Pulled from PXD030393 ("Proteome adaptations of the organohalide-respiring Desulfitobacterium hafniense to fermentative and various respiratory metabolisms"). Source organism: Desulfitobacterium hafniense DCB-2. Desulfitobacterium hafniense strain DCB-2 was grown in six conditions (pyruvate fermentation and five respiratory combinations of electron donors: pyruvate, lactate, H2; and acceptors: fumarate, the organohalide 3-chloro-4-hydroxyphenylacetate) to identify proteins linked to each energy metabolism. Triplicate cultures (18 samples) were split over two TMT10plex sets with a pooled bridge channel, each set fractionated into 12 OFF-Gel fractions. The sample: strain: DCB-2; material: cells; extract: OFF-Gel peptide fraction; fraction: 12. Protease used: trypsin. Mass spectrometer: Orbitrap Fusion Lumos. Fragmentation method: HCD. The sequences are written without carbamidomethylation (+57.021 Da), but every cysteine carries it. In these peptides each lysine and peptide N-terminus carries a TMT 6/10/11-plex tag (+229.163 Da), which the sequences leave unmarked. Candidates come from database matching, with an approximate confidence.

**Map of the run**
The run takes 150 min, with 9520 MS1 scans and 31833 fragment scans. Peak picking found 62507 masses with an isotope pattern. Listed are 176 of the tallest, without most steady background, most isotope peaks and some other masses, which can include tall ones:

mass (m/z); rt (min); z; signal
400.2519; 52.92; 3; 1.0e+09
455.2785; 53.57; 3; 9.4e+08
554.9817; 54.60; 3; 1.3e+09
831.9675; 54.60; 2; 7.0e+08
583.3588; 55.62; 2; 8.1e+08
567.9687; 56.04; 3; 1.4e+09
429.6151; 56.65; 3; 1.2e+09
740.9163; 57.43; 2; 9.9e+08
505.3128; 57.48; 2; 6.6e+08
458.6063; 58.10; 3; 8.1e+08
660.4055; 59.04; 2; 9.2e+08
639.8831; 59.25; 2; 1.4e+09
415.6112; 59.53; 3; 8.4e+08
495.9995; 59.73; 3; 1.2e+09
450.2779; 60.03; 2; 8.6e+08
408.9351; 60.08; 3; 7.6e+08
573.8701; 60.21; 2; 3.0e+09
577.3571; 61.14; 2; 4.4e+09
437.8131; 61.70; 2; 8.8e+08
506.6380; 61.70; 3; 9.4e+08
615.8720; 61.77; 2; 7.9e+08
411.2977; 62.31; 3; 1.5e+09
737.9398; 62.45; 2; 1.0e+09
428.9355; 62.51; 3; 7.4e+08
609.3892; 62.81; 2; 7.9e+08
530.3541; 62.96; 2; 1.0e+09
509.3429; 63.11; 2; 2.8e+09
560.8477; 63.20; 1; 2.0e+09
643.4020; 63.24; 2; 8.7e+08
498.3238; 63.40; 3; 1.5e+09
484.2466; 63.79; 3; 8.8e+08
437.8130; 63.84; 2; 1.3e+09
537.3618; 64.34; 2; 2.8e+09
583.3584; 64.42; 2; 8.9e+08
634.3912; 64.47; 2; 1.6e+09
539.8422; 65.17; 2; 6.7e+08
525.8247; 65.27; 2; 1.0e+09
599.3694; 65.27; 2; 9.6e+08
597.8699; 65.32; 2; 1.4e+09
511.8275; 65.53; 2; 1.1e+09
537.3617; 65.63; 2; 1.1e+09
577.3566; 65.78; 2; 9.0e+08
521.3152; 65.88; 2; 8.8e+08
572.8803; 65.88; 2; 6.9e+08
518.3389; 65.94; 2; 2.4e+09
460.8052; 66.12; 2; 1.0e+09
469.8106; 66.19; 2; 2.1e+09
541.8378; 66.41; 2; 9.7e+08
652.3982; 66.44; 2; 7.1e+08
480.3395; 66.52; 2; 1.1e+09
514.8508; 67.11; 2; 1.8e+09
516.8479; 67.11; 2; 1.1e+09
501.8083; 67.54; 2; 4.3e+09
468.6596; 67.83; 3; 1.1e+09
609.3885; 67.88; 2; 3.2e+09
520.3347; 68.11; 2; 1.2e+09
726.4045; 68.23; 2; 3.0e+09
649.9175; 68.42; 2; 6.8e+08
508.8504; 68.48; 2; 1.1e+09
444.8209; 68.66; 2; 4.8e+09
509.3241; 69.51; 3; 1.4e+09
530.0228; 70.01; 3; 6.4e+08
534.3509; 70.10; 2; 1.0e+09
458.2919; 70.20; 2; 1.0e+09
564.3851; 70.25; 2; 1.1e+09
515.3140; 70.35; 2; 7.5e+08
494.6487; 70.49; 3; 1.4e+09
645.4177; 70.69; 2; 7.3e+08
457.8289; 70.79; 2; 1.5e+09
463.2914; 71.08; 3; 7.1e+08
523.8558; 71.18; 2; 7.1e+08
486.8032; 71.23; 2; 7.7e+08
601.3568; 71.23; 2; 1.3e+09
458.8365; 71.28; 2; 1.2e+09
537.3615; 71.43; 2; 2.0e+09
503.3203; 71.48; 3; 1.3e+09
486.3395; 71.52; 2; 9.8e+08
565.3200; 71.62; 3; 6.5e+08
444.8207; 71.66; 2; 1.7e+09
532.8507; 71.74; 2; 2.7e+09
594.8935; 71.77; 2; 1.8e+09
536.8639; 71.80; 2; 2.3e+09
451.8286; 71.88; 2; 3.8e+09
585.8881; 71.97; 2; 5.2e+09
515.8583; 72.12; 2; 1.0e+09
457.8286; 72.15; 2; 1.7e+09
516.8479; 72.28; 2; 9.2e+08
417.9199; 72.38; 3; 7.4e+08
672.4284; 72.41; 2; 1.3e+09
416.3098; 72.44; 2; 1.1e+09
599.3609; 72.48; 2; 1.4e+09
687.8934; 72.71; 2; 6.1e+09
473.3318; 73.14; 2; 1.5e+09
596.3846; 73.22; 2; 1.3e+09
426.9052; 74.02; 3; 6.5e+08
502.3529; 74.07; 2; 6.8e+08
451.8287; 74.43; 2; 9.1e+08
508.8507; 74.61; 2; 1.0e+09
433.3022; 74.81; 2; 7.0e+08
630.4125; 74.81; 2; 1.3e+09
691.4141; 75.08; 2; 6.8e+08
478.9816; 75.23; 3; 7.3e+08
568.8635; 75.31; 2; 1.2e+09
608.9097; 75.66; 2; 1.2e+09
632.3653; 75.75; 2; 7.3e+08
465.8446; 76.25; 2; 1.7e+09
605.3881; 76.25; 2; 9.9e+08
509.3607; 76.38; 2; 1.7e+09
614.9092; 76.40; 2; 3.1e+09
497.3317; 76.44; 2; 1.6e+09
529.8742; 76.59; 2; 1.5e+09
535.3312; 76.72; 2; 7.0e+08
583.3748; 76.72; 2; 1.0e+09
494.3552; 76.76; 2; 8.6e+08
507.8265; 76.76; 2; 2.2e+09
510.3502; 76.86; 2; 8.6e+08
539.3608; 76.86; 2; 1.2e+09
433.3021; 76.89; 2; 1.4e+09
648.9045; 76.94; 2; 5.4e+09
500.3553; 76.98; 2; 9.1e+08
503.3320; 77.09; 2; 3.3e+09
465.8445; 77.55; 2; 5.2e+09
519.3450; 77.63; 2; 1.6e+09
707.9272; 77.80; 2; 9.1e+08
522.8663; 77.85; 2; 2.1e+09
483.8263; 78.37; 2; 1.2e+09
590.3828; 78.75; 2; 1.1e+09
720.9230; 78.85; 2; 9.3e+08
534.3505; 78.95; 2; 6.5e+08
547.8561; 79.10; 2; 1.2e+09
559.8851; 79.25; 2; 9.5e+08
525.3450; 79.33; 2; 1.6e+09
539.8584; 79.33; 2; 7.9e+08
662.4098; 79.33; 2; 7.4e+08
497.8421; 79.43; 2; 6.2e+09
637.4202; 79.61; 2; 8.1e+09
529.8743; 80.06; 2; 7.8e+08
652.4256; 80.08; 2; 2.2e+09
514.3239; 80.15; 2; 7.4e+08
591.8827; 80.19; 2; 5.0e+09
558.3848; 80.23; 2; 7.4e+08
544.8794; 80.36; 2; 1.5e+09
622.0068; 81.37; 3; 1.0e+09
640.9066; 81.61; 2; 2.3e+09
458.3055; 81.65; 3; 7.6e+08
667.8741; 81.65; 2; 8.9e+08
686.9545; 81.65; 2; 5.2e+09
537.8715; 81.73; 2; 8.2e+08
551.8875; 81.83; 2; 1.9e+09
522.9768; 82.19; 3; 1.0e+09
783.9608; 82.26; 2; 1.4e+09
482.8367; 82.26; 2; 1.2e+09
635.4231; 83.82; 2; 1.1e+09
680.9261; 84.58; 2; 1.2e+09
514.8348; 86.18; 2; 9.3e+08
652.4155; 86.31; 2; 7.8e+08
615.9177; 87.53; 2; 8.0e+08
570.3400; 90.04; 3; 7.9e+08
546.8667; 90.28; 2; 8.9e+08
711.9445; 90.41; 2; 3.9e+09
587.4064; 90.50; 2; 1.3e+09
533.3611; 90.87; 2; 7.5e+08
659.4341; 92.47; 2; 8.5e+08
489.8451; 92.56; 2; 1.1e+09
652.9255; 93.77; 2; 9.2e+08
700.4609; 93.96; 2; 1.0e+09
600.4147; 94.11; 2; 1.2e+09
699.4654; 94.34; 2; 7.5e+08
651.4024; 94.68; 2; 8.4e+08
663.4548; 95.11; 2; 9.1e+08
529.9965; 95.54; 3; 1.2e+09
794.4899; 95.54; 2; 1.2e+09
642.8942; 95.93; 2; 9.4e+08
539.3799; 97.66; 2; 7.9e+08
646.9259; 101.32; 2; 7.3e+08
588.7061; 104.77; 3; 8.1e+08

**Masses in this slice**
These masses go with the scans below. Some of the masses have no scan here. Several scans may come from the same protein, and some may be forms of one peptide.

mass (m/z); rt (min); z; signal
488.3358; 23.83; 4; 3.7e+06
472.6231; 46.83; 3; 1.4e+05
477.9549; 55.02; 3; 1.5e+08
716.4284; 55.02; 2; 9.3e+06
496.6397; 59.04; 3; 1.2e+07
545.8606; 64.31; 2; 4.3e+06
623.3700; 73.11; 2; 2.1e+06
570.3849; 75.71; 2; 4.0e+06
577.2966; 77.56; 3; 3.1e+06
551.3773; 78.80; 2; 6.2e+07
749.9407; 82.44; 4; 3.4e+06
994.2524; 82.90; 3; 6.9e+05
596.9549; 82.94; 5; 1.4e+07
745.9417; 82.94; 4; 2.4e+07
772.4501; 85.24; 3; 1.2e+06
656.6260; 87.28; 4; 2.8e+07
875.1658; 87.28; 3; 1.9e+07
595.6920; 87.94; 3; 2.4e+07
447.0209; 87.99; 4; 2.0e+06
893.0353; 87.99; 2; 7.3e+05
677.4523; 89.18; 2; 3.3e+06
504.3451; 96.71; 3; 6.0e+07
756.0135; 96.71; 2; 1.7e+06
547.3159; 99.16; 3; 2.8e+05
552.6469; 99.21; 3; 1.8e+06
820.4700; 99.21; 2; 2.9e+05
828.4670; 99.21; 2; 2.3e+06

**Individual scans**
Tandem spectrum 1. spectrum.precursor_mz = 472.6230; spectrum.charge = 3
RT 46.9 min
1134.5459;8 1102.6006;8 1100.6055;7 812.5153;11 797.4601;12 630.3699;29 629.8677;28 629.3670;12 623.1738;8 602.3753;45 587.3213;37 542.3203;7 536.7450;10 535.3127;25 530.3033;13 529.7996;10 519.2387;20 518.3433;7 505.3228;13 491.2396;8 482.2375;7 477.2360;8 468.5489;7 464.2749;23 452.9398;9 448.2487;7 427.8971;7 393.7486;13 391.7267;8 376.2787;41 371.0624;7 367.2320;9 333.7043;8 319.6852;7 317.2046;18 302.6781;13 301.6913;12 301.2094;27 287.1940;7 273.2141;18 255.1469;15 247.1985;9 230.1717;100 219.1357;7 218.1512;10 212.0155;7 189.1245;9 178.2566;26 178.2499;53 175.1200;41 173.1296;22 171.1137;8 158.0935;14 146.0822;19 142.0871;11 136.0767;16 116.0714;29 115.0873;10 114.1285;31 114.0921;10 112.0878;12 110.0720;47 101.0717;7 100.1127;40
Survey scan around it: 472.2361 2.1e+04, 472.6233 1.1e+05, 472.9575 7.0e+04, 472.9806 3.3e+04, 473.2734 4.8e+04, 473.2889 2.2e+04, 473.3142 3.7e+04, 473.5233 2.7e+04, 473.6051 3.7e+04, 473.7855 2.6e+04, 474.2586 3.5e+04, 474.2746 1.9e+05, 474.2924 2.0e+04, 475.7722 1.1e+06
Sequences that fit:
1. SMRPLPEK (very strong, 98%)
Protein: Lysine--tRNA ligase (lysS, B8FZE8)
Matched peaks: 376.2787 y1, 505.3228 y2, 602.3753 y3, 301.6913 y3++, 812.5153 y5, 317.2046 b1, 448.2487 b2, 302.6781 b3++, 587.3213 b3-NH3, 797.4601 b5-NH3, 112.0878 immonium R-NH3, 230.1717 cleaved tag

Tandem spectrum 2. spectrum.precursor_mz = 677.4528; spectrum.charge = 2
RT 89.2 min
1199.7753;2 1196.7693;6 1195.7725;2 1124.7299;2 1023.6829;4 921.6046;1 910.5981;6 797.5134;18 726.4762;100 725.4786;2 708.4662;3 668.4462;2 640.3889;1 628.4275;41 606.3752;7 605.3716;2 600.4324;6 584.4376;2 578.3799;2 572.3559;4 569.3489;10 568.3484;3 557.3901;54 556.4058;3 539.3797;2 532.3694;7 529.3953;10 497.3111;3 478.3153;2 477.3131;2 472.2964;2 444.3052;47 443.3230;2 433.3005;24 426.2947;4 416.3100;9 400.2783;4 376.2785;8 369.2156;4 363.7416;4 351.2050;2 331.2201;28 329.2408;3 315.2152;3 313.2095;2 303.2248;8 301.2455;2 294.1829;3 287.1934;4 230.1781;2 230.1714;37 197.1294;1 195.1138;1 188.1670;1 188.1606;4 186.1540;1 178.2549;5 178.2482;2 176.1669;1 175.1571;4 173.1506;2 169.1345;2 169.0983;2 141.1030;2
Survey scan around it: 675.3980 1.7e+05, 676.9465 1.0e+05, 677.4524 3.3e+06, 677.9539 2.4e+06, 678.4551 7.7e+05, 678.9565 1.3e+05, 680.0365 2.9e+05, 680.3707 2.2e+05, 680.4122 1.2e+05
Sequences that fit:
1. TLLAPPVGK (very strong, 99%)
Protein: Putative formate dehydrogenase formation protein FdhE (Dhaf_4268, B8FUK3)
Matched peaks: 376.2785 y1, 433.3005 y2, 532.3694 y3, 315.2152 y4++, 726.4762 y5, 363.7416 y5++, 797.5134 y6, 910.5981 y7, 1023.6829 y8, 331.2201 b1, 444.3052 b2, 557.3901 b3, 628.4275 b4, 725.4786 b5, 921.6046 b7, 426.2947 b2-H2O, 539.3797 b3-H2O, 303.2248 a1, 416.3100 a2, 529.3953 a3, 600.4324 a4, 668.4462 parent-H2O++, 141.1030 AP-CO internal, 169.0983 AP internal, 169.1345 PV-CO internal, 195.1138 PP internal, 197.1294 PV internal, 294.1829 PPV internal, 351.2050 PPVG internal, 230.1714 cleaved tag

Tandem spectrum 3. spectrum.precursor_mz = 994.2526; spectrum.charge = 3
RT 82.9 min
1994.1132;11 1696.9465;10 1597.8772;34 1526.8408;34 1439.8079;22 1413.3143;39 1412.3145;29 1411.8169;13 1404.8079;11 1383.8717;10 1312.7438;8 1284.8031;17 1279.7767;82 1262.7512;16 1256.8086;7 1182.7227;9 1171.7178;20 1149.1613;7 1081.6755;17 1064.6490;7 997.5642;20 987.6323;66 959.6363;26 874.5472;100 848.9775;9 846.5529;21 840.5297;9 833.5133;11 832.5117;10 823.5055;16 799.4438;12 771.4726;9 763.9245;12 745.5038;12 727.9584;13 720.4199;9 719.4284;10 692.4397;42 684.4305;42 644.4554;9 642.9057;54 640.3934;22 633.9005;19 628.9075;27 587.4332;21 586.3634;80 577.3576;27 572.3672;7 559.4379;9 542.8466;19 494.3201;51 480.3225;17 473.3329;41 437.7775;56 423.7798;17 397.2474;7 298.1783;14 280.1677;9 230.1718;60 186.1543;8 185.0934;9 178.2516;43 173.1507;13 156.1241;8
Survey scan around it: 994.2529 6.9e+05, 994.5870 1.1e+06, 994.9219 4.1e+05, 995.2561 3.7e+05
Sequences that fit:
1. KGTEIPSLVASCPTGAIRPNPK (very strong, 99%)
Protein: Sulfite reductase, dissimilatory-type beta subunit (Dhaf_0253, B8G0Q2)
Matched peaks: 473.3329 y2, 684.4305 y4, 840.5297 y5, 1081.6755 y8, 1182.7227 y9, 1279.7767 y10, 640.3934 y10++, 1439.8079 y11, 1526.8408 y12, 763.9245 y12++, 1597.8772 y13, 799.4438 y13++, 1696.9465 y14, 848.9775 y14++, 1994.1132 y17, 997.5642 y17++, 587.4332 b1, 644.4554 b2, 745.5038 b3, 874.5472 b4, 437.7775 b4++, 987.6323 b5, 494.3201 b5++, 542.8466 b6++, 1171.7178 b7, 586.3634 b7++, 1284.8031 b8, 642.9057 b8++, 1383.8717 b9, 692.4397 b9++, 727.9584 b10++, 771.4726 b11++, 1149.1613 b18++, 823.5055 y5-NH3, 1064.6490 y8-NH3, 1262.7512 y10-NH3, 577.3576 b7-H2O++, 633.9005 b8-H2O++, 559.4379 a1, 846.5529 a4, 959.6363 a5, 1256.8086 a8, 185.0934 PS internal, 280.1677 IPS-H2O internal, 298.1783 IPS internal, 397.2474 PSLV internal, 230.1718 cleaved tag

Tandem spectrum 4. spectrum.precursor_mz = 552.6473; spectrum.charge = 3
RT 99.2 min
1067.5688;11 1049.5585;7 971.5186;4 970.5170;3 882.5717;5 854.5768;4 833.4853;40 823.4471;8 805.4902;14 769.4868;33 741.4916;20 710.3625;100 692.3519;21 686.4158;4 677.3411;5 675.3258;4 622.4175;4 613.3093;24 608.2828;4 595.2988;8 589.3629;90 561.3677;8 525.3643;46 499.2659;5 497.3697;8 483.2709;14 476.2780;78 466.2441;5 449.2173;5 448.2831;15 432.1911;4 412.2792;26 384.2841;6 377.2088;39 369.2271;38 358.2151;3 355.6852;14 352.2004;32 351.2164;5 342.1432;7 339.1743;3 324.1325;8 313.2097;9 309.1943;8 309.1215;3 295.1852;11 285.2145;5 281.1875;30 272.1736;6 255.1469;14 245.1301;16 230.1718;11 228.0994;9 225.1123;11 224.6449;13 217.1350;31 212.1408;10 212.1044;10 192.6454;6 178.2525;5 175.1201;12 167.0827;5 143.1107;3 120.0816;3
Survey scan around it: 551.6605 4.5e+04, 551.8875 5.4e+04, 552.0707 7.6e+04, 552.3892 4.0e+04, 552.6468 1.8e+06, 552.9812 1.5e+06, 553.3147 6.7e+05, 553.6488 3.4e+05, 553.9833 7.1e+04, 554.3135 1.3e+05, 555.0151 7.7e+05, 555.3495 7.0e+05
Sequences that fit:
1. M[Oxidation]VIPFLP[Oxidation]NNPPR (very weak, 25%)
Protein: Sulfite reductase, dissimilatory-type beta subunit (Dhaf_0253, B8G0Q2), if the peptide is right
Matched peaks: 175.1201 y1, 272.1736 y2, 369.2271 y3, 483.2709 y4, 710.3625 y6, 355.6852 y6++, 823.4471 y7, 970.5170 y8, 1067.5688 y9, 377.2088 b1, 476.2780 b2, 589.3629 b3, 686.4158 b4, 833.4853 b5, 255.1469 y2-NH3, 351.2164 y3-H2O, 352.2004 y3-NH3, 466.2441 y4-NH3, 412.2792 b2-CH4SO, 525.3643 b3-CH4SO, 622.4175 b4-CH4SO, 769.4868 b5-CH4SO, 882.5717 b6-CH4SO, 448.2831 a2, 561.3677 a3, 805.4902 a5, 212.1044 NP internal, 217.1350 PF-CO internal, 228.0994 P[Oxidation]N internal, 245.1301 PF internal, 342.1432 P[Oxidation]NN internal, 358.2151 IPF internal, 120.0816 immonium F, 230.1718 cleaved tag, 971.5186 y8 13C

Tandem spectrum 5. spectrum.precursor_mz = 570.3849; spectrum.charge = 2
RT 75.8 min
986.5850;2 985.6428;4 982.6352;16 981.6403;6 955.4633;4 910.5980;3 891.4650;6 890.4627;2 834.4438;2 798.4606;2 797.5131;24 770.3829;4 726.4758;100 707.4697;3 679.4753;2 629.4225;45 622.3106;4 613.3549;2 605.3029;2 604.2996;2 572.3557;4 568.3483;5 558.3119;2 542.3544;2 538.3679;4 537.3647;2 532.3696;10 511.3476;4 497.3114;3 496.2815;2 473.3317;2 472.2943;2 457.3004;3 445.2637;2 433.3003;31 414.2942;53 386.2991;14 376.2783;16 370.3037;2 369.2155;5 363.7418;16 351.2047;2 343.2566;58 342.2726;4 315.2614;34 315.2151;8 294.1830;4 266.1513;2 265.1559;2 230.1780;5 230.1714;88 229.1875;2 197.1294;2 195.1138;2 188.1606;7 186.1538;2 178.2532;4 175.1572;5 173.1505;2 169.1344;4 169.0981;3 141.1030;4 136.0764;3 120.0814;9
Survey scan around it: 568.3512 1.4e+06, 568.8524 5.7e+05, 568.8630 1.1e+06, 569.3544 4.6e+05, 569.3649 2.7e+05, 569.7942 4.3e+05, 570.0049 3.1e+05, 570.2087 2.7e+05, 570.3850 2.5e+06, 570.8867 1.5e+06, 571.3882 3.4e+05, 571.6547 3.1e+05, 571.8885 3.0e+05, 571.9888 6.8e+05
Against scan 2, this peptide measures about 214.14 Da lighter. The peaks in common include scan 2's y1, y2, y3, y4++, y5, y5++ and y6. Moved by the same mass: scan 2's b3 to 343.2566 (b1 here), b4 to 414.2942 (b2 here), b5 to 511.3476 (b3 here), b7 to 707.4697 (b5 here).
Sequences that fit:
1. LAPPVGK (very strong, 99%)
Protein: Putative formate dehydrogenase formation protein FdhE (Dhaf_4268, B8FUK3)
Matched peaks: 376.2783 y1, 433.3003 y2, 532.3696 y3, 629.4225 y4, 315.2151 y4++, 726.4758 y5, 363.7418 y5++, 797.5131 y6, 343.2566 b1, 414.2942 b2, 511.3476 b3, 707.4697 b5, 315.2614 a1, 386.2991 a2, 679.4753 a5, 141.1030 AP-CO internal, 169.0981 AP internal, 169.1344 PV-CO internal, 195.1138 PP internal, 197.1294 PV internal, 266.1513 APP internal, 294.1830 PPV internal, 351.2047 PPVG internal, 230.1714 cleaved tag

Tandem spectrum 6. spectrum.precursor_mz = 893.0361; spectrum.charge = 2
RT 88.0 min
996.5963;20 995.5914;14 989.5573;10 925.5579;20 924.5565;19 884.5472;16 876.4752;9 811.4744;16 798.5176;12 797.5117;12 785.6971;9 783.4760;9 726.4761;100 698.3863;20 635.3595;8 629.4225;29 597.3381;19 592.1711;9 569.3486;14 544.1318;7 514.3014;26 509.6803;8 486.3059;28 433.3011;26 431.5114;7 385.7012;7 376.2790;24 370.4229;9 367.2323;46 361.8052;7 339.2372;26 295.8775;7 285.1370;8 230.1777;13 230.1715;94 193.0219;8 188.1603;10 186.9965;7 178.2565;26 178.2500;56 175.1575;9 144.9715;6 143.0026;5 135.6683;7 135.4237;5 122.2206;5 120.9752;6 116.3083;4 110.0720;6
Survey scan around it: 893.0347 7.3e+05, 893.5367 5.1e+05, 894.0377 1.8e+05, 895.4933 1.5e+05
Relative to scan 2, the neutral mass is about 431.17 Da heavier. Shared peaks include that scan's y1, y2, y5 and y6.
Sequences that fit:
1. HFM[Oxidation]TLLAPPVGK (very strong, 99%)
Protein: Putative formate dehydrogenase formation protein FdhE (Dhaf_4268, B8FUK3)
Matched peaks: 376.2790 y1, 433.3011 y2, 629.4225 y4, 726.4761 y5, 797.5117 y6, 367.2323 b1, 514.3014 b2, 597.3381 b3-CH4SO, 698.3863 b4-CH4SO, 811.4744 b5-CH4SO, 924.5565 b6-CH4SO, 995.5914 b7-CH4SO, 339.2372 a1, 486.3059 a2, 110.0720 immonium H, 230.1715 cleaved tag, 798.5176 y6 13C, 925.5579 b6-CH4SO 13C

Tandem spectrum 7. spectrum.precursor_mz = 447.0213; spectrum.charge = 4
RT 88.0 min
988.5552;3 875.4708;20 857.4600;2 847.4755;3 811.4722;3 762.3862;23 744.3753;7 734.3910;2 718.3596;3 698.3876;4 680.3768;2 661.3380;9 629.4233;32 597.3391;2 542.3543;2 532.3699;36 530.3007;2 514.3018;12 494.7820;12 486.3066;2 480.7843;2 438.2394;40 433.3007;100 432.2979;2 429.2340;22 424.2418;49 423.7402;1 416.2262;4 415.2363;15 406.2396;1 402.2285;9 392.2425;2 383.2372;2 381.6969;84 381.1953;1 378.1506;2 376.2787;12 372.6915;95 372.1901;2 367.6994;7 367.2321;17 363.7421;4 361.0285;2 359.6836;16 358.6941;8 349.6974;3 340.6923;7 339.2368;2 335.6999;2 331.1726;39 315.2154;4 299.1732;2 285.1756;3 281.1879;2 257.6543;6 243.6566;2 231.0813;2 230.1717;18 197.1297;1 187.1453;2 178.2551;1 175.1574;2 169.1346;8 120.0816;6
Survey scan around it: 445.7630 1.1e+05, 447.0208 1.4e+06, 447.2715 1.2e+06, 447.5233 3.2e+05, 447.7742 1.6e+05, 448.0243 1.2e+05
Same neutral mass as scan 6, at another charge and at about the same time. The peaks in common include that scan's b1, b2, y1, y2 and y4.
Sequences that fit:
1. HFM[Oxidation]TLLAPPVGK (very strong, 99%)
Protein: Putative formate dehydrogenase formation protein FdhE (Dhaf_4268, B8FUK3)
Matched peaks: 376.2787 y1, 433.3007 y2, 532.3699 y3, 629.4233 y4, 315.2154 y4++, 363.7421 y5++, 367.2321 b1, 514.3018 b2, 257.6543 b2++, 661.3380 b3, 331.1726 b3++, 762.3862 b4, 381.6969 b4++, 875.4708 b5, 438.2394 b5++, 988.5552 b6, 494.7820 b6++, 530.3007 b7++, 597.3391 b3-CH4SO, 698.3876 b4-CH4SO, 744.3753 b4-H2O, 372.6915 b4-H2O++, 811.4722 b5-CH4SO, 857.4600 b5-H2O, 429.2340 b5-H2O++, 339.2368 a1, 486.3066 a2, 734.3910 a4, 847.4755 a5, 169.1346 PV-CO internal, 197.1297 PV internal, 120.0816 immonium F, 230.1717 cleaved tag

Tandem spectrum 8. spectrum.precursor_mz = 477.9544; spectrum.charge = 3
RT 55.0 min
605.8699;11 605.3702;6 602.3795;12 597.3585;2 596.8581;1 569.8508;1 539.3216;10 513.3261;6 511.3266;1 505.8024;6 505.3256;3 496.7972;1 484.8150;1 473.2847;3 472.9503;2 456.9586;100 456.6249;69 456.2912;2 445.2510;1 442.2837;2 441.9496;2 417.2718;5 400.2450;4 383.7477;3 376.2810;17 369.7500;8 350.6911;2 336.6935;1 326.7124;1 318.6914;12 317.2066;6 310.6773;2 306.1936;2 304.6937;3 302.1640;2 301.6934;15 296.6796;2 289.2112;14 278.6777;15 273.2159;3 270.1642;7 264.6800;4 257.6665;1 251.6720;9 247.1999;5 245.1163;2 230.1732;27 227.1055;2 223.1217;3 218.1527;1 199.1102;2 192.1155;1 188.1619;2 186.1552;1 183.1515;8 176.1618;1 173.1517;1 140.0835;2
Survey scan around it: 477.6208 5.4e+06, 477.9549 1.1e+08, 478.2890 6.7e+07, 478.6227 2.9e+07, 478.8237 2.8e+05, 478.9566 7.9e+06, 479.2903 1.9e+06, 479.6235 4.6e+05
Against scan 1, the neutral mass is about 15.99 Da heavier. Shared peaks include scan 1's b1, y1, y2, y3 and y3++. Moved by the same mass, divided by the ion's charge: scan 1's b3++ to 310.6773.
Sequences that fit:
1. SM[Oxidation]RPLPEK (very strong, 99%)
Protein: Lysine--tRNA ligase (lysS, B8FZE8)
Matched peaks: 376.2810 y1, 505.3256 y2, 602.3795 y3, 301.6934 y3++, 484.8150 y6++, 317.2066 b1, 310.6773 b3++, 400.2450 b2-CH4SO, 302.1640 b3-NH3++, 350.6911 b4-NH3++, 289.2112 a1, 456.6249 parent-CH4SO+++, 230.1732 cleaved tag, 456.9586 parent-CH4SO+++ 13C

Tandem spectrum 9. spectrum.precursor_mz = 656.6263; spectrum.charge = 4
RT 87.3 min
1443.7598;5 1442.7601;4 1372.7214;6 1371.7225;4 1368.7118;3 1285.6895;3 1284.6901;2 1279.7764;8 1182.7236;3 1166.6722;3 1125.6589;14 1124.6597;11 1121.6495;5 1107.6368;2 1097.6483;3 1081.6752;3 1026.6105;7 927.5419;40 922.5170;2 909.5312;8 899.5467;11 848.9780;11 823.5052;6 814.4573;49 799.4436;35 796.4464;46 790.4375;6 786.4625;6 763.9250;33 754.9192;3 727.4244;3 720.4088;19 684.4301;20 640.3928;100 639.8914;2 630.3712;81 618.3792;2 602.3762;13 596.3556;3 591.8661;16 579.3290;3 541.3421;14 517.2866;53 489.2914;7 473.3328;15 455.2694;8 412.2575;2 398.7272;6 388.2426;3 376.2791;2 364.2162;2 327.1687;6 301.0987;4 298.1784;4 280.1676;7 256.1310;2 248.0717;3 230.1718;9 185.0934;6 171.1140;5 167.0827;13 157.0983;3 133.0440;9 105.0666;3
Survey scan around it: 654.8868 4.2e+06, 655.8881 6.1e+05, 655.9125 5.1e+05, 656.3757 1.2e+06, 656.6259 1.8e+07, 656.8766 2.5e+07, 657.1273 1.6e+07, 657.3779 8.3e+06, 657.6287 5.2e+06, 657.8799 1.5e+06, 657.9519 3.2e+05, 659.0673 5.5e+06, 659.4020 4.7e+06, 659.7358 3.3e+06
Relative to scan 3, the neutral mass is about 357.26 Da lighter. Shared peaks include scan 3's y4, y8, y9, y10, y10++, y12++, y13++ and y14++. Shifted by that mass: scan 3's b3 to 388.2426 (b2 here), b4 to 517.2866 (b3 here), b5 to 630.3712 (b4 here), b7 to 814.4573 (b6 here), b8 to 927.5419 (b7 here).
Sequences that fit:
1. GTEIPSLVASCPTGAIRPNPK (very strong, 99%)
Protein: Sulfite reductase, dissimilatory-type beta subunit (Dhaf_0253, B8G0Q2)
Matched peaks: 376.2791 y1, 473.3328 y2, 684.4301 y4, 1081.6752 y8, 541.3421 y8++, 1182.7236 y9, 591.8661 y9++, 1279.7764 y10, 640.3928 y10++, 720.4088 y11++, 763.9250 y12++, 799.4436 y13++, 848.9780 y14++, 388.2426 b2, 517.2866 b3, 630.3712 b4, 727.4244 b5, 814.4573 b6, 927.5419 b7, 1026.6105 b8, 1097.6483 b9, 823.5052 y5-NH3, 412.2575 y5-NH3++, 754.9192 y12-H2O++, 790.4375 y13-H2O++, 796.4464 b6-H2O, 909.5312 b7-H2O, 1166.6722 b10-H2O, 489.2914 a3, 602.3762 a4, 786.4625 a6, 899.5467 a7, 157.0983 PS-CO internal, 167.0827 PS-H2O internal, 171.1140 VA internal, 185.0934 PS internal, 248.0717 SC internal, 256.1310 PTG internal, 280.1676 IPS-H2O internal, 298.1784 IPS internal, 327.1687 PTGA internal, 596.3556 PTGAIR internal, 133.0440 immonium C(cam), 230.1718 cleaved tag

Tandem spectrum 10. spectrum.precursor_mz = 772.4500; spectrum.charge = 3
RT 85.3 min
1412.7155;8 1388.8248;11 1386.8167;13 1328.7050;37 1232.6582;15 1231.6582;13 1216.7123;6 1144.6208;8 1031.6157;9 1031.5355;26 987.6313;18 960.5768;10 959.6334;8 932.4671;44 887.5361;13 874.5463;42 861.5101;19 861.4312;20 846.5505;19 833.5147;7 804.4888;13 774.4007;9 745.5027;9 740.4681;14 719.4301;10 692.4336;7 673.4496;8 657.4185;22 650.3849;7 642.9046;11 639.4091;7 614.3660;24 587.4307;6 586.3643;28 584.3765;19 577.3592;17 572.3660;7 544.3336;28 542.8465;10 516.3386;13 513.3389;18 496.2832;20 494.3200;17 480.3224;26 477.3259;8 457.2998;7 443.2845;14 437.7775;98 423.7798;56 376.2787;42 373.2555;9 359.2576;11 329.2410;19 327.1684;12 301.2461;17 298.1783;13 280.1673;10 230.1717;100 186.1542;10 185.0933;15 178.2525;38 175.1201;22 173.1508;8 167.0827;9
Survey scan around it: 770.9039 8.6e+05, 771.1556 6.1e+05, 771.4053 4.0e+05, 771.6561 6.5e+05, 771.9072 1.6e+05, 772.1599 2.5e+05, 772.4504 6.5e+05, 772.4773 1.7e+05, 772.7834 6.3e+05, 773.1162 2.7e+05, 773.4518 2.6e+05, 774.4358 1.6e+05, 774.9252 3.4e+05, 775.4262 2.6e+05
Compared with scan 3, this peptide measures about 665.41 Da lighter. Shared peaks include that scan's b4, b4++, b5, b5++, b6++, b7++, b8++ and b9++. Moved by the same mass: scan 3's y5 to 175.1201 (y1 here), y10 to 614.3660 (y6 here), y11 to 774.4007 (y7 here), y12 to 861.4312 (y8 here), y13 to 932.4671 (y9 here).
Sequences that fit:
1. KGTEIPSLVASCPTGAIR (very strong, 99%)
Protein: Sulfite reductase, dissimilatory-type beta subunit (Dhaf_0253, B8G0Q2)
Matched peaks: 175.1201 y1, 614.3660 y6, 774.4007 y7, 861.4312 y8, 932.4671 y9, 1031.5355 y10, 1144.6208 y11, 1231.6582 y12, 1328.7050 y13, 587.4307 b1, 745.5027 b3, 373.2555 b3++, 874.5463 b4, 437.7775 b4++, 987.6313 b5, 494.3200 b5++, 542.8465 b6++, 586.3643 b7++, 642.9046 b8++, 692.4336 b9++, 577.3592 b7-H2O++, 846.5505 a4, 959.6334 a5, 280.1673 IPS-H2O internal, 298.1783 IPS internal, 327.1684 PTGA internal, 230.1717 cleaved tag, 1232.6582 y12 13C

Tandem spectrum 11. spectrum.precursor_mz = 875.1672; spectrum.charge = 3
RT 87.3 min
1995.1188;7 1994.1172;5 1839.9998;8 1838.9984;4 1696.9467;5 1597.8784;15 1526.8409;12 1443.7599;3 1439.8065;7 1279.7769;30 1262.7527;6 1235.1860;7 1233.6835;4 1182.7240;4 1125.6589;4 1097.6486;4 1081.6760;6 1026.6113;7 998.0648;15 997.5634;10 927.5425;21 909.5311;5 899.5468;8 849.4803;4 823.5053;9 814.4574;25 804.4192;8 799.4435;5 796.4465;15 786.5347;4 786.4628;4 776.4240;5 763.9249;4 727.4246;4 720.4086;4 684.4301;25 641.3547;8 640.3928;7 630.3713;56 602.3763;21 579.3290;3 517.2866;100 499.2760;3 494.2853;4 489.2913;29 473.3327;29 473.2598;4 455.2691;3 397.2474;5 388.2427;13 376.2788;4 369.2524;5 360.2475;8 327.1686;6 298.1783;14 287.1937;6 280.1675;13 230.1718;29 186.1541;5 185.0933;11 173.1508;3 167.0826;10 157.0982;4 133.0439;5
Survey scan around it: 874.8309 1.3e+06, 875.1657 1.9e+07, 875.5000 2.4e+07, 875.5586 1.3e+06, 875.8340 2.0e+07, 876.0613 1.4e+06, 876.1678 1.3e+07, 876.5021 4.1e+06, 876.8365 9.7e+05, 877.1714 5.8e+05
The same neutral mass as scan 9, in a different charge state and at about the same time. Recurring here: scan 9's y4, y8, y9, y10, y10++, y11++, y12++ and y13++.
Sequences that fit:
1. GTEIPSLVASCPTGAIRPNPK (very strong, 99%)
Protein: Sulfite reductase, dissimilatory-type beta subunit (Dhaf_0253, B8G0Q2)
Matched peaks: 376.2788 y1, 473.3327 y2, 684.4301 y4, 1081.6760 y8, 1182.7240 y9, 1279.7769 y10, 640.3928 y10++, 1439.8065 y11, 720.4086 y11++, 1526.8409 y12, 763.9249 y12++, 1597.8784 y13, 799.4435 y13++, 1696.9467 y14, 1994.1172 y17, 997.5634 y17++, 287.1937 b1, 388.2427 b2, 517.2866 b3, 630.3713 b4, 727.4246 b5, 814.4574 b6, 927.5425 b7, 1026.6113 b8, 1097.6486 b9, 823.5053 y5-NH3, 1262.7527 y10-NH3, 499.2760 b3-H2O, 796.4465 b6-H2O, 909.5311 b7-H2O, 360.2475 a2, 489.2913 a3, 602.3763 a4, 786.4628 a6, 899.5468 a7, 157.0982 PS-CO internal, 167.0826 PS-H2O internal, 185.0933 PS internal, 280.1675 IPS-H2O internal, 298.1783 IPS internal, 327.1686 PTGA internal, 397.2474 PSLV internal, 133.0439 immonium C(cam), 230.1718 cleaved tag, 998.0648 y17++ 13C, 1995.1188 y17 13C

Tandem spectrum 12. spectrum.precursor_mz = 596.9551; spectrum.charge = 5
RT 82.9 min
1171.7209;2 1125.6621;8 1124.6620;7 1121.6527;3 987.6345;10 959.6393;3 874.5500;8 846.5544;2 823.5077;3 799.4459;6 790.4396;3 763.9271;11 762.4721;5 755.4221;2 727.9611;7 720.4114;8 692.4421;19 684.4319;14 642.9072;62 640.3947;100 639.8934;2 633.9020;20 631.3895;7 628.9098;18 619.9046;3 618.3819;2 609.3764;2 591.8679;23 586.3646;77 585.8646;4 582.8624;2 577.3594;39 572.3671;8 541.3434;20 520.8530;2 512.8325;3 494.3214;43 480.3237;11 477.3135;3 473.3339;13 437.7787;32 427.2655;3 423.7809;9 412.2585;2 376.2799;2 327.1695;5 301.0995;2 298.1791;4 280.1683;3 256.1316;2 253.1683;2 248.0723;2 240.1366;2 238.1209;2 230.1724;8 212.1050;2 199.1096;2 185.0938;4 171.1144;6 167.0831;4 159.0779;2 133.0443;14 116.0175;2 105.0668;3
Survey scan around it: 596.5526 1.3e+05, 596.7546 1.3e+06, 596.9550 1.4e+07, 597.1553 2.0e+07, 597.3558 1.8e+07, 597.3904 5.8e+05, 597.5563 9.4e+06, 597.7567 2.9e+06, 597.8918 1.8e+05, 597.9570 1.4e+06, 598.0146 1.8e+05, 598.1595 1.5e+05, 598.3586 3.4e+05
Same neutral mass as scan 3, in a different charge state and at about the same time. Shared peaks include that scan's b8++, b9++, b10++, y2, y4, y10++, y12++ and y13++.
Sequences that fit:
1. KGTEIPSLVASCPTGAIRPNPK (very strong, 99%)
Protein: Sulfite reductase, dissimilatory-type beta subunit (Dhaf_0253, B8G0Q2)
Matched peaks: 376.2799 y1, 473.3339 y2, 684.4319 y4, 477.3135 y6++, 512.8325 y7++, 541.3434 y8++, 591.8679 y9++, 640.3947 y10++, 427.2655 y10+++, 720.4114 y11++, 763.9271 y12++, 799.4459 y13++, 874.5500 b4, 437.7787 b4++, 987.6345 b5, 494.3214 b5++, 1171.7209 b7, 586.3646 b7++, 642.9072 b8++, 692.4421 b9++, 727.9611 b10++, 823.5077 y5-NH3, 412.2585 y5-NH3++, 582.8624 y9-H2O++, 631.3895 y10-H2O++, 790.4396 y13-H2O++, 577.3594 b7-H2O++, 633.9020 b8-H2O++, 762.4721 b11-H2O++, 846.5544 a4, 959.6393 a5, 159.0779 GT internal, 167.0831 PS-H2O internal, 171.1144 VA internal, 185.0938 PS internal, 199.1096 PT internal, 212.1050 PN internal, 238.1209 PTG-H2O internal, 248.0723 SC internal, 256.1316 PTG internal, 280.1683 IPS-H2O internal, 298.1791 IPS internal, 327.1695 PTGA internal, 133.0443 immonium C(cam), 230.1724 cleaved tag

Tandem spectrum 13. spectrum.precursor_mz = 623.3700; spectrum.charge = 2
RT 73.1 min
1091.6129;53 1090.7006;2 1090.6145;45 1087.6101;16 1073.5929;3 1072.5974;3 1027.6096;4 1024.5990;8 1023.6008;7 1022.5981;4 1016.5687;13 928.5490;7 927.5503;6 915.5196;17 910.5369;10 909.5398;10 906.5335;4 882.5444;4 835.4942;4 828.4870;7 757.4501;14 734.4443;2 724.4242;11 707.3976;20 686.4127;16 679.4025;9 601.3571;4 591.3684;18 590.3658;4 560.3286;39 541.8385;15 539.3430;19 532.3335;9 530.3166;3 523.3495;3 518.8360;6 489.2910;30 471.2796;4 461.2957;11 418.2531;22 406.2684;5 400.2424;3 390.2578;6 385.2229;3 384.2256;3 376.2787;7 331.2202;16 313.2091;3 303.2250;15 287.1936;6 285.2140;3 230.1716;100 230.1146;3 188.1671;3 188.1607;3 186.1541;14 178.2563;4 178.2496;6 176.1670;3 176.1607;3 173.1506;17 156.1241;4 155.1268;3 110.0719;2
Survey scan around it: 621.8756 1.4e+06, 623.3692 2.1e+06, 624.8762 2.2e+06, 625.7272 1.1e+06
Sequences that fit:
1. TSAAFKY (very strong, 98%)
Protein: Sulfite reductase, dissimilatory-type beta subunit (Dhaf_0253, B8G0Q2)
Matched peaks: 539.3430 y2, 686.4127 y3, 757.4501 y4, 828.4870 y5, 915.5196 y6, 331.2202 b1, 418.2531 b2, 489.2910 b3, 560.3286 b4, 707.3976 b5, 400.2424 b2-H2O, 471.2796 b3-H2O, 303.2250 a1, 390.2578 a2, 461.2957 a3, 532.3335 a4, 679.4025 a5, 230.1146 SAA internal, 230.1716 cleaved tag

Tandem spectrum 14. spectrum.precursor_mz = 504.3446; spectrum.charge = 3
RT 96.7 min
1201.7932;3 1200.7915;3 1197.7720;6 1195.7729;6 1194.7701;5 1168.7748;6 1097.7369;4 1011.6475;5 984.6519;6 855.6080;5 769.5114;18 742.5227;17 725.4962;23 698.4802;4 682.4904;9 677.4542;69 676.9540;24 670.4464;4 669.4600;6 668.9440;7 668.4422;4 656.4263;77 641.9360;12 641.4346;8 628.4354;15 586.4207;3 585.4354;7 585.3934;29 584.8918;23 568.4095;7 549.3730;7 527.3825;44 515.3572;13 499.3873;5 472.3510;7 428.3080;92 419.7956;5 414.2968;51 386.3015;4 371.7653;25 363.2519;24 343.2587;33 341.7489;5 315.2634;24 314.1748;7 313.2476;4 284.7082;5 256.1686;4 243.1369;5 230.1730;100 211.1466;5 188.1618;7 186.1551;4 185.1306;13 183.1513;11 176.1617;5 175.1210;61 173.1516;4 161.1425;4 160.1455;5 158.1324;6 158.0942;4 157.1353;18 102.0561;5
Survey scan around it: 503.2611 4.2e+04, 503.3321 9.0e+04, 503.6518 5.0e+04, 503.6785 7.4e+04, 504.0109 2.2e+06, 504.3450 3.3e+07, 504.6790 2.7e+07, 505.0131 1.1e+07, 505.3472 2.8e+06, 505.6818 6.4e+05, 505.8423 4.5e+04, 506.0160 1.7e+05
Sequences that fit:
1. IALELPLKR (very strong, 99%)
Protein: Lysine--tRNA ligase (lysS, B8FZE8)
Matched peaks: 175.1210 y1, 742.5227 y4, 371.7653 y4++, 855.6080 y5, 428.3080 y5++, 984.6519 y6, 1097.7369 y7, 549.3730 y7++, 1168.7748 y8, 584.8918 y8++, 343.2587 b1, 414.2968 b2, 527.3825 b3, 656.4263 b4, 769.5114 b5, 158.0942 y1-NH3, 515.3572 y2-NH3, 725.4962 y4-NH3, 363.2519 y4-NH3++, 419.7956 y5-NH3++, 315.2634 a1, 386.3015 a2, 499.3873 a3, 628.4354 a4, 157.1353 AL-CO internal, 183.1513 LP-CO internal, 185.1306 AL internal, 211.1466 LP internal, 243.1369 LE internal, 314.1748 ALE internal, 568.4095 PLK internal, 102.0561 immonium E, 230.1730 cleaved tag, 585.3934 y8++ 13C

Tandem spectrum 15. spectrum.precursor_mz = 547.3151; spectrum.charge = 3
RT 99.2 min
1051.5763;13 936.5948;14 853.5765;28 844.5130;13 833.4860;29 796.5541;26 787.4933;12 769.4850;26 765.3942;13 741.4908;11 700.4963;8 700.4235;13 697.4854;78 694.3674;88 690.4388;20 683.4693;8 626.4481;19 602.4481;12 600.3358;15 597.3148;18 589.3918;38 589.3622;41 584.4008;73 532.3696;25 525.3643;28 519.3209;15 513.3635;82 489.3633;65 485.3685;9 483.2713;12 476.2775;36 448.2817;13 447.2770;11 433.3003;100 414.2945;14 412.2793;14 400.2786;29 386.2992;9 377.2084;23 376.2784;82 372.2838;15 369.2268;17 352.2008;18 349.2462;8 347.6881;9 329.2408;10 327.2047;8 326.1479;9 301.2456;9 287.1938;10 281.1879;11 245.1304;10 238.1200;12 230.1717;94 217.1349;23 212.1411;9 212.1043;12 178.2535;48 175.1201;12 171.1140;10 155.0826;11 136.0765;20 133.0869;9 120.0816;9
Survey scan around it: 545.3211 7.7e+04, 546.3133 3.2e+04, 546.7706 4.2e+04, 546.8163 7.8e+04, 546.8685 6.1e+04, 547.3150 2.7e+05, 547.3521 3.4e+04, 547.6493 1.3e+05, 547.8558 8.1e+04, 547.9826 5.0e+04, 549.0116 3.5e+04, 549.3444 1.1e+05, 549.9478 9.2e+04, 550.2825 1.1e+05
Sequences that fit:
1. M[Oxidation]VIPFLPNNPPR (very strong, 99%)
Protein: Sulfite reductase, dissimilatory-type beta subunit (Dhaf_0253, B8G0Q2)
Matched peaks: 175.1201 y1, 369.2268 y3, 483.2713 y4, 597.3148 y5, 694.3674 y6, 347.6881 y6++, 1051.5763 y9, 377.2084 b1, 476.2775 b2, 589.3622 b3, 833.4860 b5, 352.2008 y3-NH3, 412.2793 b2-CH4SO, 525.3643 b3-CH4SO, 769.4850 b5-CH4SO, 448.2817 a2, 326.1479 PNN internal, 120.0816 immonium F, 230.1717 cleaved tag

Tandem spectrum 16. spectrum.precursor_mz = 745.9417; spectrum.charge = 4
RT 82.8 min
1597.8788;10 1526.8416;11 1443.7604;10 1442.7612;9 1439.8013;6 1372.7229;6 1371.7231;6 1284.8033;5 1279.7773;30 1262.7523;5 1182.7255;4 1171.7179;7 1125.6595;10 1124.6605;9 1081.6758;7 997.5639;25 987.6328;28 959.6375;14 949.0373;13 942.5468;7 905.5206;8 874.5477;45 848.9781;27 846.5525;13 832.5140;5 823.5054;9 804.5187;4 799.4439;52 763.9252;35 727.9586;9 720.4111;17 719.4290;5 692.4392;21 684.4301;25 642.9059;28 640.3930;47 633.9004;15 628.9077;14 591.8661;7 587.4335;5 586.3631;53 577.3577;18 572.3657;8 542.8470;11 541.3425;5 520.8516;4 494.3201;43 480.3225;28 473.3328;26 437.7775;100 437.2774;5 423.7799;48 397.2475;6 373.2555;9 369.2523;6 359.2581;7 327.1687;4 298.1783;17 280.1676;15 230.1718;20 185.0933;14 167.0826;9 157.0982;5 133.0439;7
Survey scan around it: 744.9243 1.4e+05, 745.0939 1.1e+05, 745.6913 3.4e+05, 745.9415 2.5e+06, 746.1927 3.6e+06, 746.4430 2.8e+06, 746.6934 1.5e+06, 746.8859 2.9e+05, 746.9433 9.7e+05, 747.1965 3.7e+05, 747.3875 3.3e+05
Same neutral mass as scan 12, in a different charge state and at about the same time. Shared peaks include scan 12's y2, y4, y8++, y9++, y10++, y11++, y12++ and y13++.
Sequences that fit:
1. KGTEIPSLVASCPTGAIRPNPK (very strong, 99%)
Protein: Sulfite reductase, dissimilatory-type beta subunit (Dhaf_0253, B8G0Q2)
Matched peaks: 473.3328 y2, 684.4301 y4, 1081.6758 y8, 541.3425 y8++, 1182.7255 y9, 591.8661 y9++, 1279.7773 y10, 640.3930 y10++, 1439.8013 y11, 720.4111 y11++, 1526.8416 y12, 763.9252 y12++, 1597.8788 y13, 799.4439 y13++, 848.9781 y14++, 905.5206 y15++, 949.0373 y16++, 997.5639 y17++, 587.4335 b1, 373.2555 b3++, 874.5477 b4, 437.7775 b4++, 987.6328 b5, 494.3201 b5++, 542.8470 b6++, 1171.7179 b7, 586.3631 b7++, 1284.8033 b8, 642.9059 b8++, 692.4392 b9++, 727.9586 b10++, 823.5054 y5-NH3, 1262.7523 y10-NH3, 577.3577 b7-H2O++, 633.9004 b8-H2O++, 846.5525 a4, 959.6375 a5, 157.0982 PS-CO internal, 167.0826 PS-H2O internal, 185.0933 PS internal, 280.1676 IPS-H2O internal, 298.1783 IPS internal, 327.1687 PTGA internal, 397.2475 PSLV internal, 133.0439 immonium C(cam), 230.1718 cleaved tag

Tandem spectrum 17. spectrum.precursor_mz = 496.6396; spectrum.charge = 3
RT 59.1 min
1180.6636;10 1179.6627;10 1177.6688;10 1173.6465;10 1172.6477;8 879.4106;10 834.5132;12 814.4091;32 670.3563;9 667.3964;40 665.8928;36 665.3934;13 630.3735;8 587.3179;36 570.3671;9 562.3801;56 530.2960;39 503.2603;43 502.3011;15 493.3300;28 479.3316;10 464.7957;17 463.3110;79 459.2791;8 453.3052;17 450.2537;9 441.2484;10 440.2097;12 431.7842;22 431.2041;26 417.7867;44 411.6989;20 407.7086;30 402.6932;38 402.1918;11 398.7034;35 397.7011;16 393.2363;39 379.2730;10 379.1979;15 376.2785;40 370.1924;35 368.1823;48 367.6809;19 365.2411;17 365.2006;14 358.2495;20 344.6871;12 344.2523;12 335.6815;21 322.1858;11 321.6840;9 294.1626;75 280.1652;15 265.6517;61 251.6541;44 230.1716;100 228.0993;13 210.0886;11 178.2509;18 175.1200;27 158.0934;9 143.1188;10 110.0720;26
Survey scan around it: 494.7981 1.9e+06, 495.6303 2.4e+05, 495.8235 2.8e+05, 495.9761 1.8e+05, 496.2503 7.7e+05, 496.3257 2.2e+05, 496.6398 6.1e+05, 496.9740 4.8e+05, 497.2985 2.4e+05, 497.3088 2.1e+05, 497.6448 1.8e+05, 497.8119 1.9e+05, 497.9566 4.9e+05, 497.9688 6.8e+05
Sequences that fit:
1. GLKVEPGSSR (strong, 90%)
Protein: Lysine--tRNA ligase (lysS, B8FZE8)
Matched peaks: 175.1200 y1, 503.2603 y5, 379.2730 b3++, 493.3300 b5++, 570.3671 b7++, 158.0934 y1-NH3, 230.1716 cleaved tag

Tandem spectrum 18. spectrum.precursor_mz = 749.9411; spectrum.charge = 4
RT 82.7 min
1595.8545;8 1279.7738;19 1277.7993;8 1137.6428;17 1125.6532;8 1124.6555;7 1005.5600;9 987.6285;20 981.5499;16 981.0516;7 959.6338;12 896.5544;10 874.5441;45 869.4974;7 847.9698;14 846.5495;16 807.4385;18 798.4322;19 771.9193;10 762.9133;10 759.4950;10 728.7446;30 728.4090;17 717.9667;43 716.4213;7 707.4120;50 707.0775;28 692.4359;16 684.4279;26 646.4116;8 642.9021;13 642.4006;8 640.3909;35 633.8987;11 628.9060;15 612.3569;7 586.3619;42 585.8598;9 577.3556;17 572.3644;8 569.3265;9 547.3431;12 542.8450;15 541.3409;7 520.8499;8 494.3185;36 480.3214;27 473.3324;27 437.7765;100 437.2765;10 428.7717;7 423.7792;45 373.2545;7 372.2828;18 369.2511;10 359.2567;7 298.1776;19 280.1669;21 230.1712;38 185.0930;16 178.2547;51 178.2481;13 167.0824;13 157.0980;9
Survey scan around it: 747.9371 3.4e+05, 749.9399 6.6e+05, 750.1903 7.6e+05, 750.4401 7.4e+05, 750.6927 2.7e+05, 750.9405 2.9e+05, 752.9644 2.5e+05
Sequences that fit:
1. KGTEIPSLVASCP[Oxidation]TGAIRPNPK (very weak, 35%)
Protein: Sulfite reductase, dissimilatory-type beta subunit (Dhaf_0253, B8G0Q2), if the peptide is right
Matched peaks: 473.3324 y2, 684.4279 y4, 541.3409 y8++, 728.4090 y11++, 771.9193 y12++, 807.4385 y13++, 1005.5600 y17++, 373.2545 b3++, 874.5441 b4, 437.7765 b4++, 987.6285 b5, 494.3185 b5++, 542.8450 b6++, 586.3619 b7++, 642.9021 b8++, 692.4359 b9++, 762.9133 y12-H2O++, 1595.8545 y13-H2O, 798.4322 y13-H2O++, 847.9698 y14-H2O++, 428.7717 b4-H2O++, 577.3556 b7-H2O++, 633.8987 b8-H2O++, 846.5495 a4, 959.6338 a5, 157.0980 PS-CO internal, 167.0824 PS-H2O internal, 185.0930 PS internal, 280.1669 IPS-H2O internal, 298.1776 IPS internal, 230.1712 cleaved tag

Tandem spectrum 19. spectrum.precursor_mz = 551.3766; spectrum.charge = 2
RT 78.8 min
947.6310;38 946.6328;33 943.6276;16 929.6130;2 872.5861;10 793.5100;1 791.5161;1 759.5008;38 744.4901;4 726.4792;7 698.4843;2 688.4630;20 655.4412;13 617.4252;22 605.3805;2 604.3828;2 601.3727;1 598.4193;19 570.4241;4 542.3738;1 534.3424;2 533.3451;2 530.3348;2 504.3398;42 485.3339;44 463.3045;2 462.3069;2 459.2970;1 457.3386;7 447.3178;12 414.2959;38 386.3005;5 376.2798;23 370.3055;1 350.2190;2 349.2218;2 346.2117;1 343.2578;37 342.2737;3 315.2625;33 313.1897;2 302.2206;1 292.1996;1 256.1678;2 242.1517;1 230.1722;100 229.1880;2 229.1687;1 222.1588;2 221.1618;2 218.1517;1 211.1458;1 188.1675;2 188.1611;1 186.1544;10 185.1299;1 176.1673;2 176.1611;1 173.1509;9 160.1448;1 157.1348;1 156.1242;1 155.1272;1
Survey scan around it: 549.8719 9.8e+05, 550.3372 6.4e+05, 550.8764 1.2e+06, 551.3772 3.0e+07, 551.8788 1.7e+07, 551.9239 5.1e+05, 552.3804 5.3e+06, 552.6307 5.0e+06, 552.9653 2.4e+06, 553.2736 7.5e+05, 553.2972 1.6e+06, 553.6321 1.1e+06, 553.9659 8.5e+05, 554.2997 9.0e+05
Sequences that fit:
1. IAALGAK (very strong, 99%)
Protein: Sulfite reductase, dissimilatory-type beta subunit (Dhaf_0253, B8G0Q2)
Matched peaks: 376.2798 y1, 447.3178 y2, 504.3398 y3, 617.4252 y4, 688.4630 y5, 759.5008 y6, 343.2578 b1, 414.2959 b2, 485.3339 b3, 598.4193 b4, 655.4412 b5, 726.4792 b6, 315.2625 a1, 386.3005 a2, 457.3386 a3, 570.4241 a4, 698.4843 a6, 542.3738 parent-H2O++, 157.1348 AL-CO internal, 185.1299 AL internal, 242.1517 ALG internal, 256.1678 AAL internal, 313.1897 AALG internal, 230.1722 cleaved tag

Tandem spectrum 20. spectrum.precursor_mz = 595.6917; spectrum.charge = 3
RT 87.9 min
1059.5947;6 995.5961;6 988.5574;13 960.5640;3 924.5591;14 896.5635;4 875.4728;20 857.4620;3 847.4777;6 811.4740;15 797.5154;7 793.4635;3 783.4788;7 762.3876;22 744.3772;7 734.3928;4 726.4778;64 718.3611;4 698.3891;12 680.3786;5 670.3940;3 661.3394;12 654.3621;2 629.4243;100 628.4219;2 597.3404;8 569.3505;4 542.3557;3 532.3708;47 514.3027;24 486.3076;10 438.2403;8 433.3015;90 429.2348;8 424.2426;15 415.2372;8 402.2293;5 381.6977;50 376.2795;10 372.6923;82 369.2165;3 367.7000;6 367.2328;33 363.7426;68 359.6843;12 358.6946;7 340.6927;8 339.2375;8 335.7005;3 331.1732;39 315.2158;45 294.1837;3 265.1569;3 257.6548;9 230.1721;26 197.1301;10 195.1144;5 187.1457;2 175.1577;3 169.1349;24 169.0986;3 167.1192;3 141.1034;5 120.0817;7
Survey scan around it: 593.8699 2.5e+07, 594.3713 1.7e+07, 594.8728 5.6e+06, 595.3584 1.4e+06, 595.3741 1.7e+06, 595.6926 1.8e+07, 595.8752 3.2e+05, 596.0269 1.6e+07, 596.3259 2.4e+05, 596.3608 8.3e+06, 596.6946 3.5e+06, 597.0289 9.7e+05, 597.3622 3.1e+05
The same neutral mass as scan 7, at another charge and at about the same time. Recurring here: that scan's b5++, b6, y1, y2, y3, y4, y4++ and y5++.
Sequences that fit:
1. HFM[Oxidation]TLLAPPVGK (very strong, 99%)
Protein: Putative formate dehydrogenase formation protein FdhE (Dhaf_4268, B8FUK3)
Matched peaks: 376.2795 y1, 433.3015 y2, 532.3708 y3, 629.4243 y4, 315.2158 y4++, 726.4778 y5, 363.7426 y5++, 797.5154 y6, 367.2328 b1, 514.3027 b2, 257.6548 b2++, 661.3394 b3, 331.1732 b3++, 762.3876 b4, 381.6977 b4++, 875.4728 b5, 438.2403 b5++, 988.5574 b6, 1059.5947 b7, 597.3404 b3-CH4SO, 698.3891 b4-CH4SO, 744.3772 b4-H2O, 372.6923 b4-H2O++, 811.4740 b5-CH4SO, 857.4620 b5-H2O, 429.2348 b5-H2O++, 924.5591 b6-CH4SO, 995.5961 b7-CH4SO, 339.2375 a1, 486.3076 a2, 734.3928 a4, 847.4777 a5, 960.5640 a6, 141.1034 AP-CO internal, 167.1192 PP-CO internal, 169.0986 AP internal, 169.1349 PV-CO internal, 195.1144 PP internal, 197.1301 PV internal, 294.1837 PPV internal, 120.0817 immonium F, 230.1721 cleaved tag

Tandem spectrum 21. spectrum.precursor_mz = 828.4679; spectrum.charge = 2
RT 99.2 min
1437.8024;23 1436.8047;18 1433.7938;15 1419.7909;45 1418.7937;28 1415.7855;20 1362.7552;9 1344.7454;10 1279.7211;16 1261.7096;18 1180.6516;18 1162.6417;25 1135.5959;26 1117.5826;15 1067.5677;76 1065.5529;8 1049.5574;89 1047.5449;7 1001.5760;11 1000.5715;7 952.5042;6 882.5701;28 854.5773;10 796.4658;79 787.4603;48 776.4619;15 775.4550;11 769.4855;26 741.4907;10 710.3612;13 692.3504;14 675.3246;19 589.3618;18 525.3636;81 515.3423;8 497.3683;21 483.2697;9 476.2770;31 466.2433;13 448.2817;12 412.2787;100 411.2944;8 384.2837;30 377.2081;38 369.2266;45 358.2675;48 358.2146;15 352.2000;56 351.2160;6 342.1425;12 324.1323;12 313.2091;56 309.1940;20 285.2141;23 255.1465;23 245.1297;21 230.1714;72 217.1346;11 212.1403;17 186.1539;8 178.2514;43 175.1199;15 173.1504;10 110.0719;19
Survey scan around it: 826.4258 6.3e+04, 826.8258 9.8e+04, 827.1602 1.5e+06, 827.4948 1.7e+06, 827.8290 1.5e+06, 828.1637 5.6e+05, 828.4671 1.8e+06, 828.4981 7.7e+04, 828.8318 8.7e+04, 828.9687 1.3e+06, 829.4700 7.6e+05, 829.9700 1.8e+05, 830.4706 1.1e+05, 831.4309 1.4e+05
Relative to scan 15, the neutral mass is about 16.00 Da heavier. Recurring here: that scan's b1, b2, b3, y1, y3 and y4. Moved by the same mass: that scan's y6 to 710.3612, y9 to 1067.5677.
Sequences that fit:
1. M[Oxidation]VIPFLP[Oxidation]NNPPR (moderate, 70%)
Protein: Sulfite reductase, dissimilatory-type beta subunit (Dhaf_0253, B8G0Q2), if the peptide is right
Matched peaks: 175.1199 y1, 369.2266 y3, 483.2697 y4, 710.3612 y6, 1067.5677 y9, 1180.6516 y10, 1279.7211 y11, 377.2081 b1, 476.2770 b2, 589.3618 b3, 255.1465 y2-NH3, 351.2160 y3-H2O, 352.2000 y3-NH3, 466.2433 y4-NH3, 412.2787 b2-CH4SO, 525.3636 b3-CH4SO, 769.4855 b5-CH4SO, 882.5701 b6-CH4SO, 448.2817 a2, 796.4658 parent-CH4SO++, 342.1425 P[Oxidation]NN internal, 358.2146 IPF internal, 230.1714 cleaved tag

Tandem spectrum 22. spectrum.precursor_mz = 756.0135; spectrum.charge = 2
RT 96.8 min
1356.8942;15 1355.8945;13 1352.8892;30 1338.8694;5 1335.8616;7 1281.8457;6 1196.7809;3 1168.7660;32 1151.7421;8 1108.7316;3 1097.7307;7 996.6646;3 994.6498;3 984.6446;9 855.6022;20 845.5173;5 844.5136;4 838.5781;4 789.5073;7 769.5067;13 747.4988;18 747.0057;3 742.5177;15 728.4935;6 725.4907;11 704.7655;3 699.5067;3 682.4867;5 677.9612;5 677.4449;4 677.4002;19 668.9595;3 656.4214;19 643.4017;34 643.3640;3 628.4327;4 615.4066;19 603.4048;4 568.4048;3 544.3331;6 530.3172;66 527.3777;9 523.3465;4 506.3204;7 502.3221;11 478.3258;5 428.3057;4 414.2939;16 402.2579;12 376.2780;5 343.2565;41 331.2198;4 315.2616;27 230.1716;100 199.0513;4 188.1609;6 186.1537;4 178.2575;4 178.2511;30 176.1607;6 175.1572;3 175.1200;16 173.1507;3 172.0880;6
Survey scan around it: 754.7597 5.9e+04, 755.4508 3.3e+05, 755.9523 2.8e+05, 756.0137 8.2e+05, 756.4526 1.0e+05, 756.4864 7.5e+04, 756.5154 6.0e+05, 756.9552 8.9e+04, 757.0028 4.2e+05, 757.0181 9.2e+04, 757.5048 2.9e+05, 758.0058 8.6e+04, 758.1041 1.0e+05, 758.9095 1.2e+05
Same neutral mass as scan 14, in a different charge state and at about the same time. Shared peaks include that scan's b5, y1, y4, y5, y5++, y6, y7 and y8.
Sequences that fit:
1. IALELPLKR (very strong, 99%)
Protein: Lysine--tRNA ligase (lysS, B8FZE8)
Matched peaks: 175.1200 y1, 742.5177 y4, 855.6022 y5, 428.3057 y5++, 984.6446 y6, 1097.7307 y7, 1168.7660 y8, 343.2565 b1, 414.2939 b2, 527.3777 b3, 656.4214 b4, 769.5067 b5, 668.9595 b8++, 628.4327 y3-NH3, 725.4907 y4-NH3, 838.5781 y5-NH3, 1151.7421 y8-NH3, 315.2616 a1, 747.0057 parent-H2O++, 747.4988 parent-NH3++, 568.4048 PLK internal, 230.1716 cleaved tag

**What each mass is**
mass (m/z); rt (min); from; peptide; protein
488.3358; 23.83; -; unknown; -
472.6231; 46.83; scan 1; SMRPLPEK; lysS
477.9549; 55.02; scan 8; SM[Oxidation]RPLPEK; lysS
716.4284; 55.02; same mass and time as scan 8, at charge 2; SM[Oxidation]RPLPEK; lysS
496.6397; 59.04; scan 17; GLKVEPGSSR; lysS
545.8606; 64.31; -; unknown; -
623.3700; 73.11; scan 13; TSAAFKY; Sulfite reductase, dissimilatory-type beta subunit (B8G0Q2)
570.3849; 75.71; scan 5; LAPPVGK; Putative formate dehydrogenase formation protein FdhE (B8FUK3)
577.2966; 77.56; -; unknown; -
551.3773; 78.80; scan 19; IAALGAK; Sulfite reductase, dissimilatory-type beta subunit (B8G0Q2)
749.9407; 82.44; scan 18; KGTEIPSLVASCP[Oxidation]TGAIRPNPK (only a guess); Sulfite reductase, dissimilatory-type beta subunit (B8G0Q2), if the peptide is right
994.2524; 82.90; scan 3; KGTEIPSLVASCPTGAIRPNPK; Sulfite reductase, dissimilatory-type beta subunit (B8G0Q2)
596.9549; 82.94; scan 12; KGTEIPSLVASCPTGAIRPNPK; Sulfite reductase, dissimilatory-type beta subunit (B8G0Q2)
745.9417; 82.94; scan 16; KGTEIPSLVASCPTGAIRPNPK; Sulfite reductase, dissimilatory-type beta subunit (B8G0Q2)
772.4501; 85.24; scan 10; KGTEIPSLVASCPTGAIR; Sulfite reductase, dissimilatory-type beta subunit (B8G0Q2)
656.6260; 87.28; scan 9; GTEIPSLVASCPTGAIRPNPK; Sulfite reductase, dissimilatory-type beta subunit (B8G0Q2)
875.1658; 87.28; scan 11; GTEIPSLVASCPTGAIRPNPK; Sulfite reductase, dissimilatory-type beta subunit (B8G0Q2)
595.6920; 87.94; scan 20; HFM[Oxidation]TLLAPPVGK; Putative formate dehydrogenase formation protein FdhE (B8FUK3)
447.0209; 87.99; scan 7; HFM[Oxidation]TLLAPPVGK; Putative formate dehydrogenase formation protein FdhE (B8FUK3)
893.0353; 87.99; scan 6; HFM[Oxidation]TLLAPPVGK; Putative formate dehydrogenase formation protein FdhE (B8FUK3)
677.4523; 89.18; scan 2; TLLAPPVGK; Putative formate dehydrogenase formation protein FdhE (B8FUK3)
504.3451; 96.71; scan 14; IALELPLKR; lysS
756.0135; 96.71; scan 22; IALELPLKR; lysS
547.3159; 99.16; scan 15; M[Oxidation]VIPFLPNNPPR; Sulfite reductase, dissimilatory-type beta subunit (B8G0Q2)
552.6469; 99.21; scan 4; M[Oxidation]VIPFLP[Oxidation]NNPPR (only a guess); Sulfite reductase, dissimilatory-type beta subunit (B8G0Q2), if the peptide is right
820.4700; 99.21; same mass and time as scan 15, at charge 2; M[Oxidation]VIPFLPNNPPR; Sulfite reductase, dissimilatory-type beta subunit (B8G0Q2)
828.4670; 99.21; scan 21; M[Oxidation]VIPFLP[Oxidation]NNPPR (uncertain); Sulfite reductase, dissimilatory-type beta subunit (B8G0Q2), if the peptide is right

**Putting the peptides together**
- Scans 1, 8, 14, 17 and 22: 3 peptides of Lysine--tRNA ligase (lysS, B8FZE8). These scans cover residues 131-138, 220-228 and 340-349 of its 488 residues.
- Scans 2, 5, 6, 7 and 20: 3 peptides of Putative formate dehydrogenase formation protein FdhE (Dhaf_4268, B8FUK3). These scans cover residues 140-151 of its 242 residues.
- Scans 3, 9, 10, 11, 12, 13, 15, 16 and 19: 6 peptides of Sulfite reductase, dissimilatory-type beta subunit (Dhaf_0253, B8G0Q2). These scans cover residues 100-106, 198-219, 273-284 and 346-352 of its 352 residues. Scans 4, 18 and 21 may belong here too.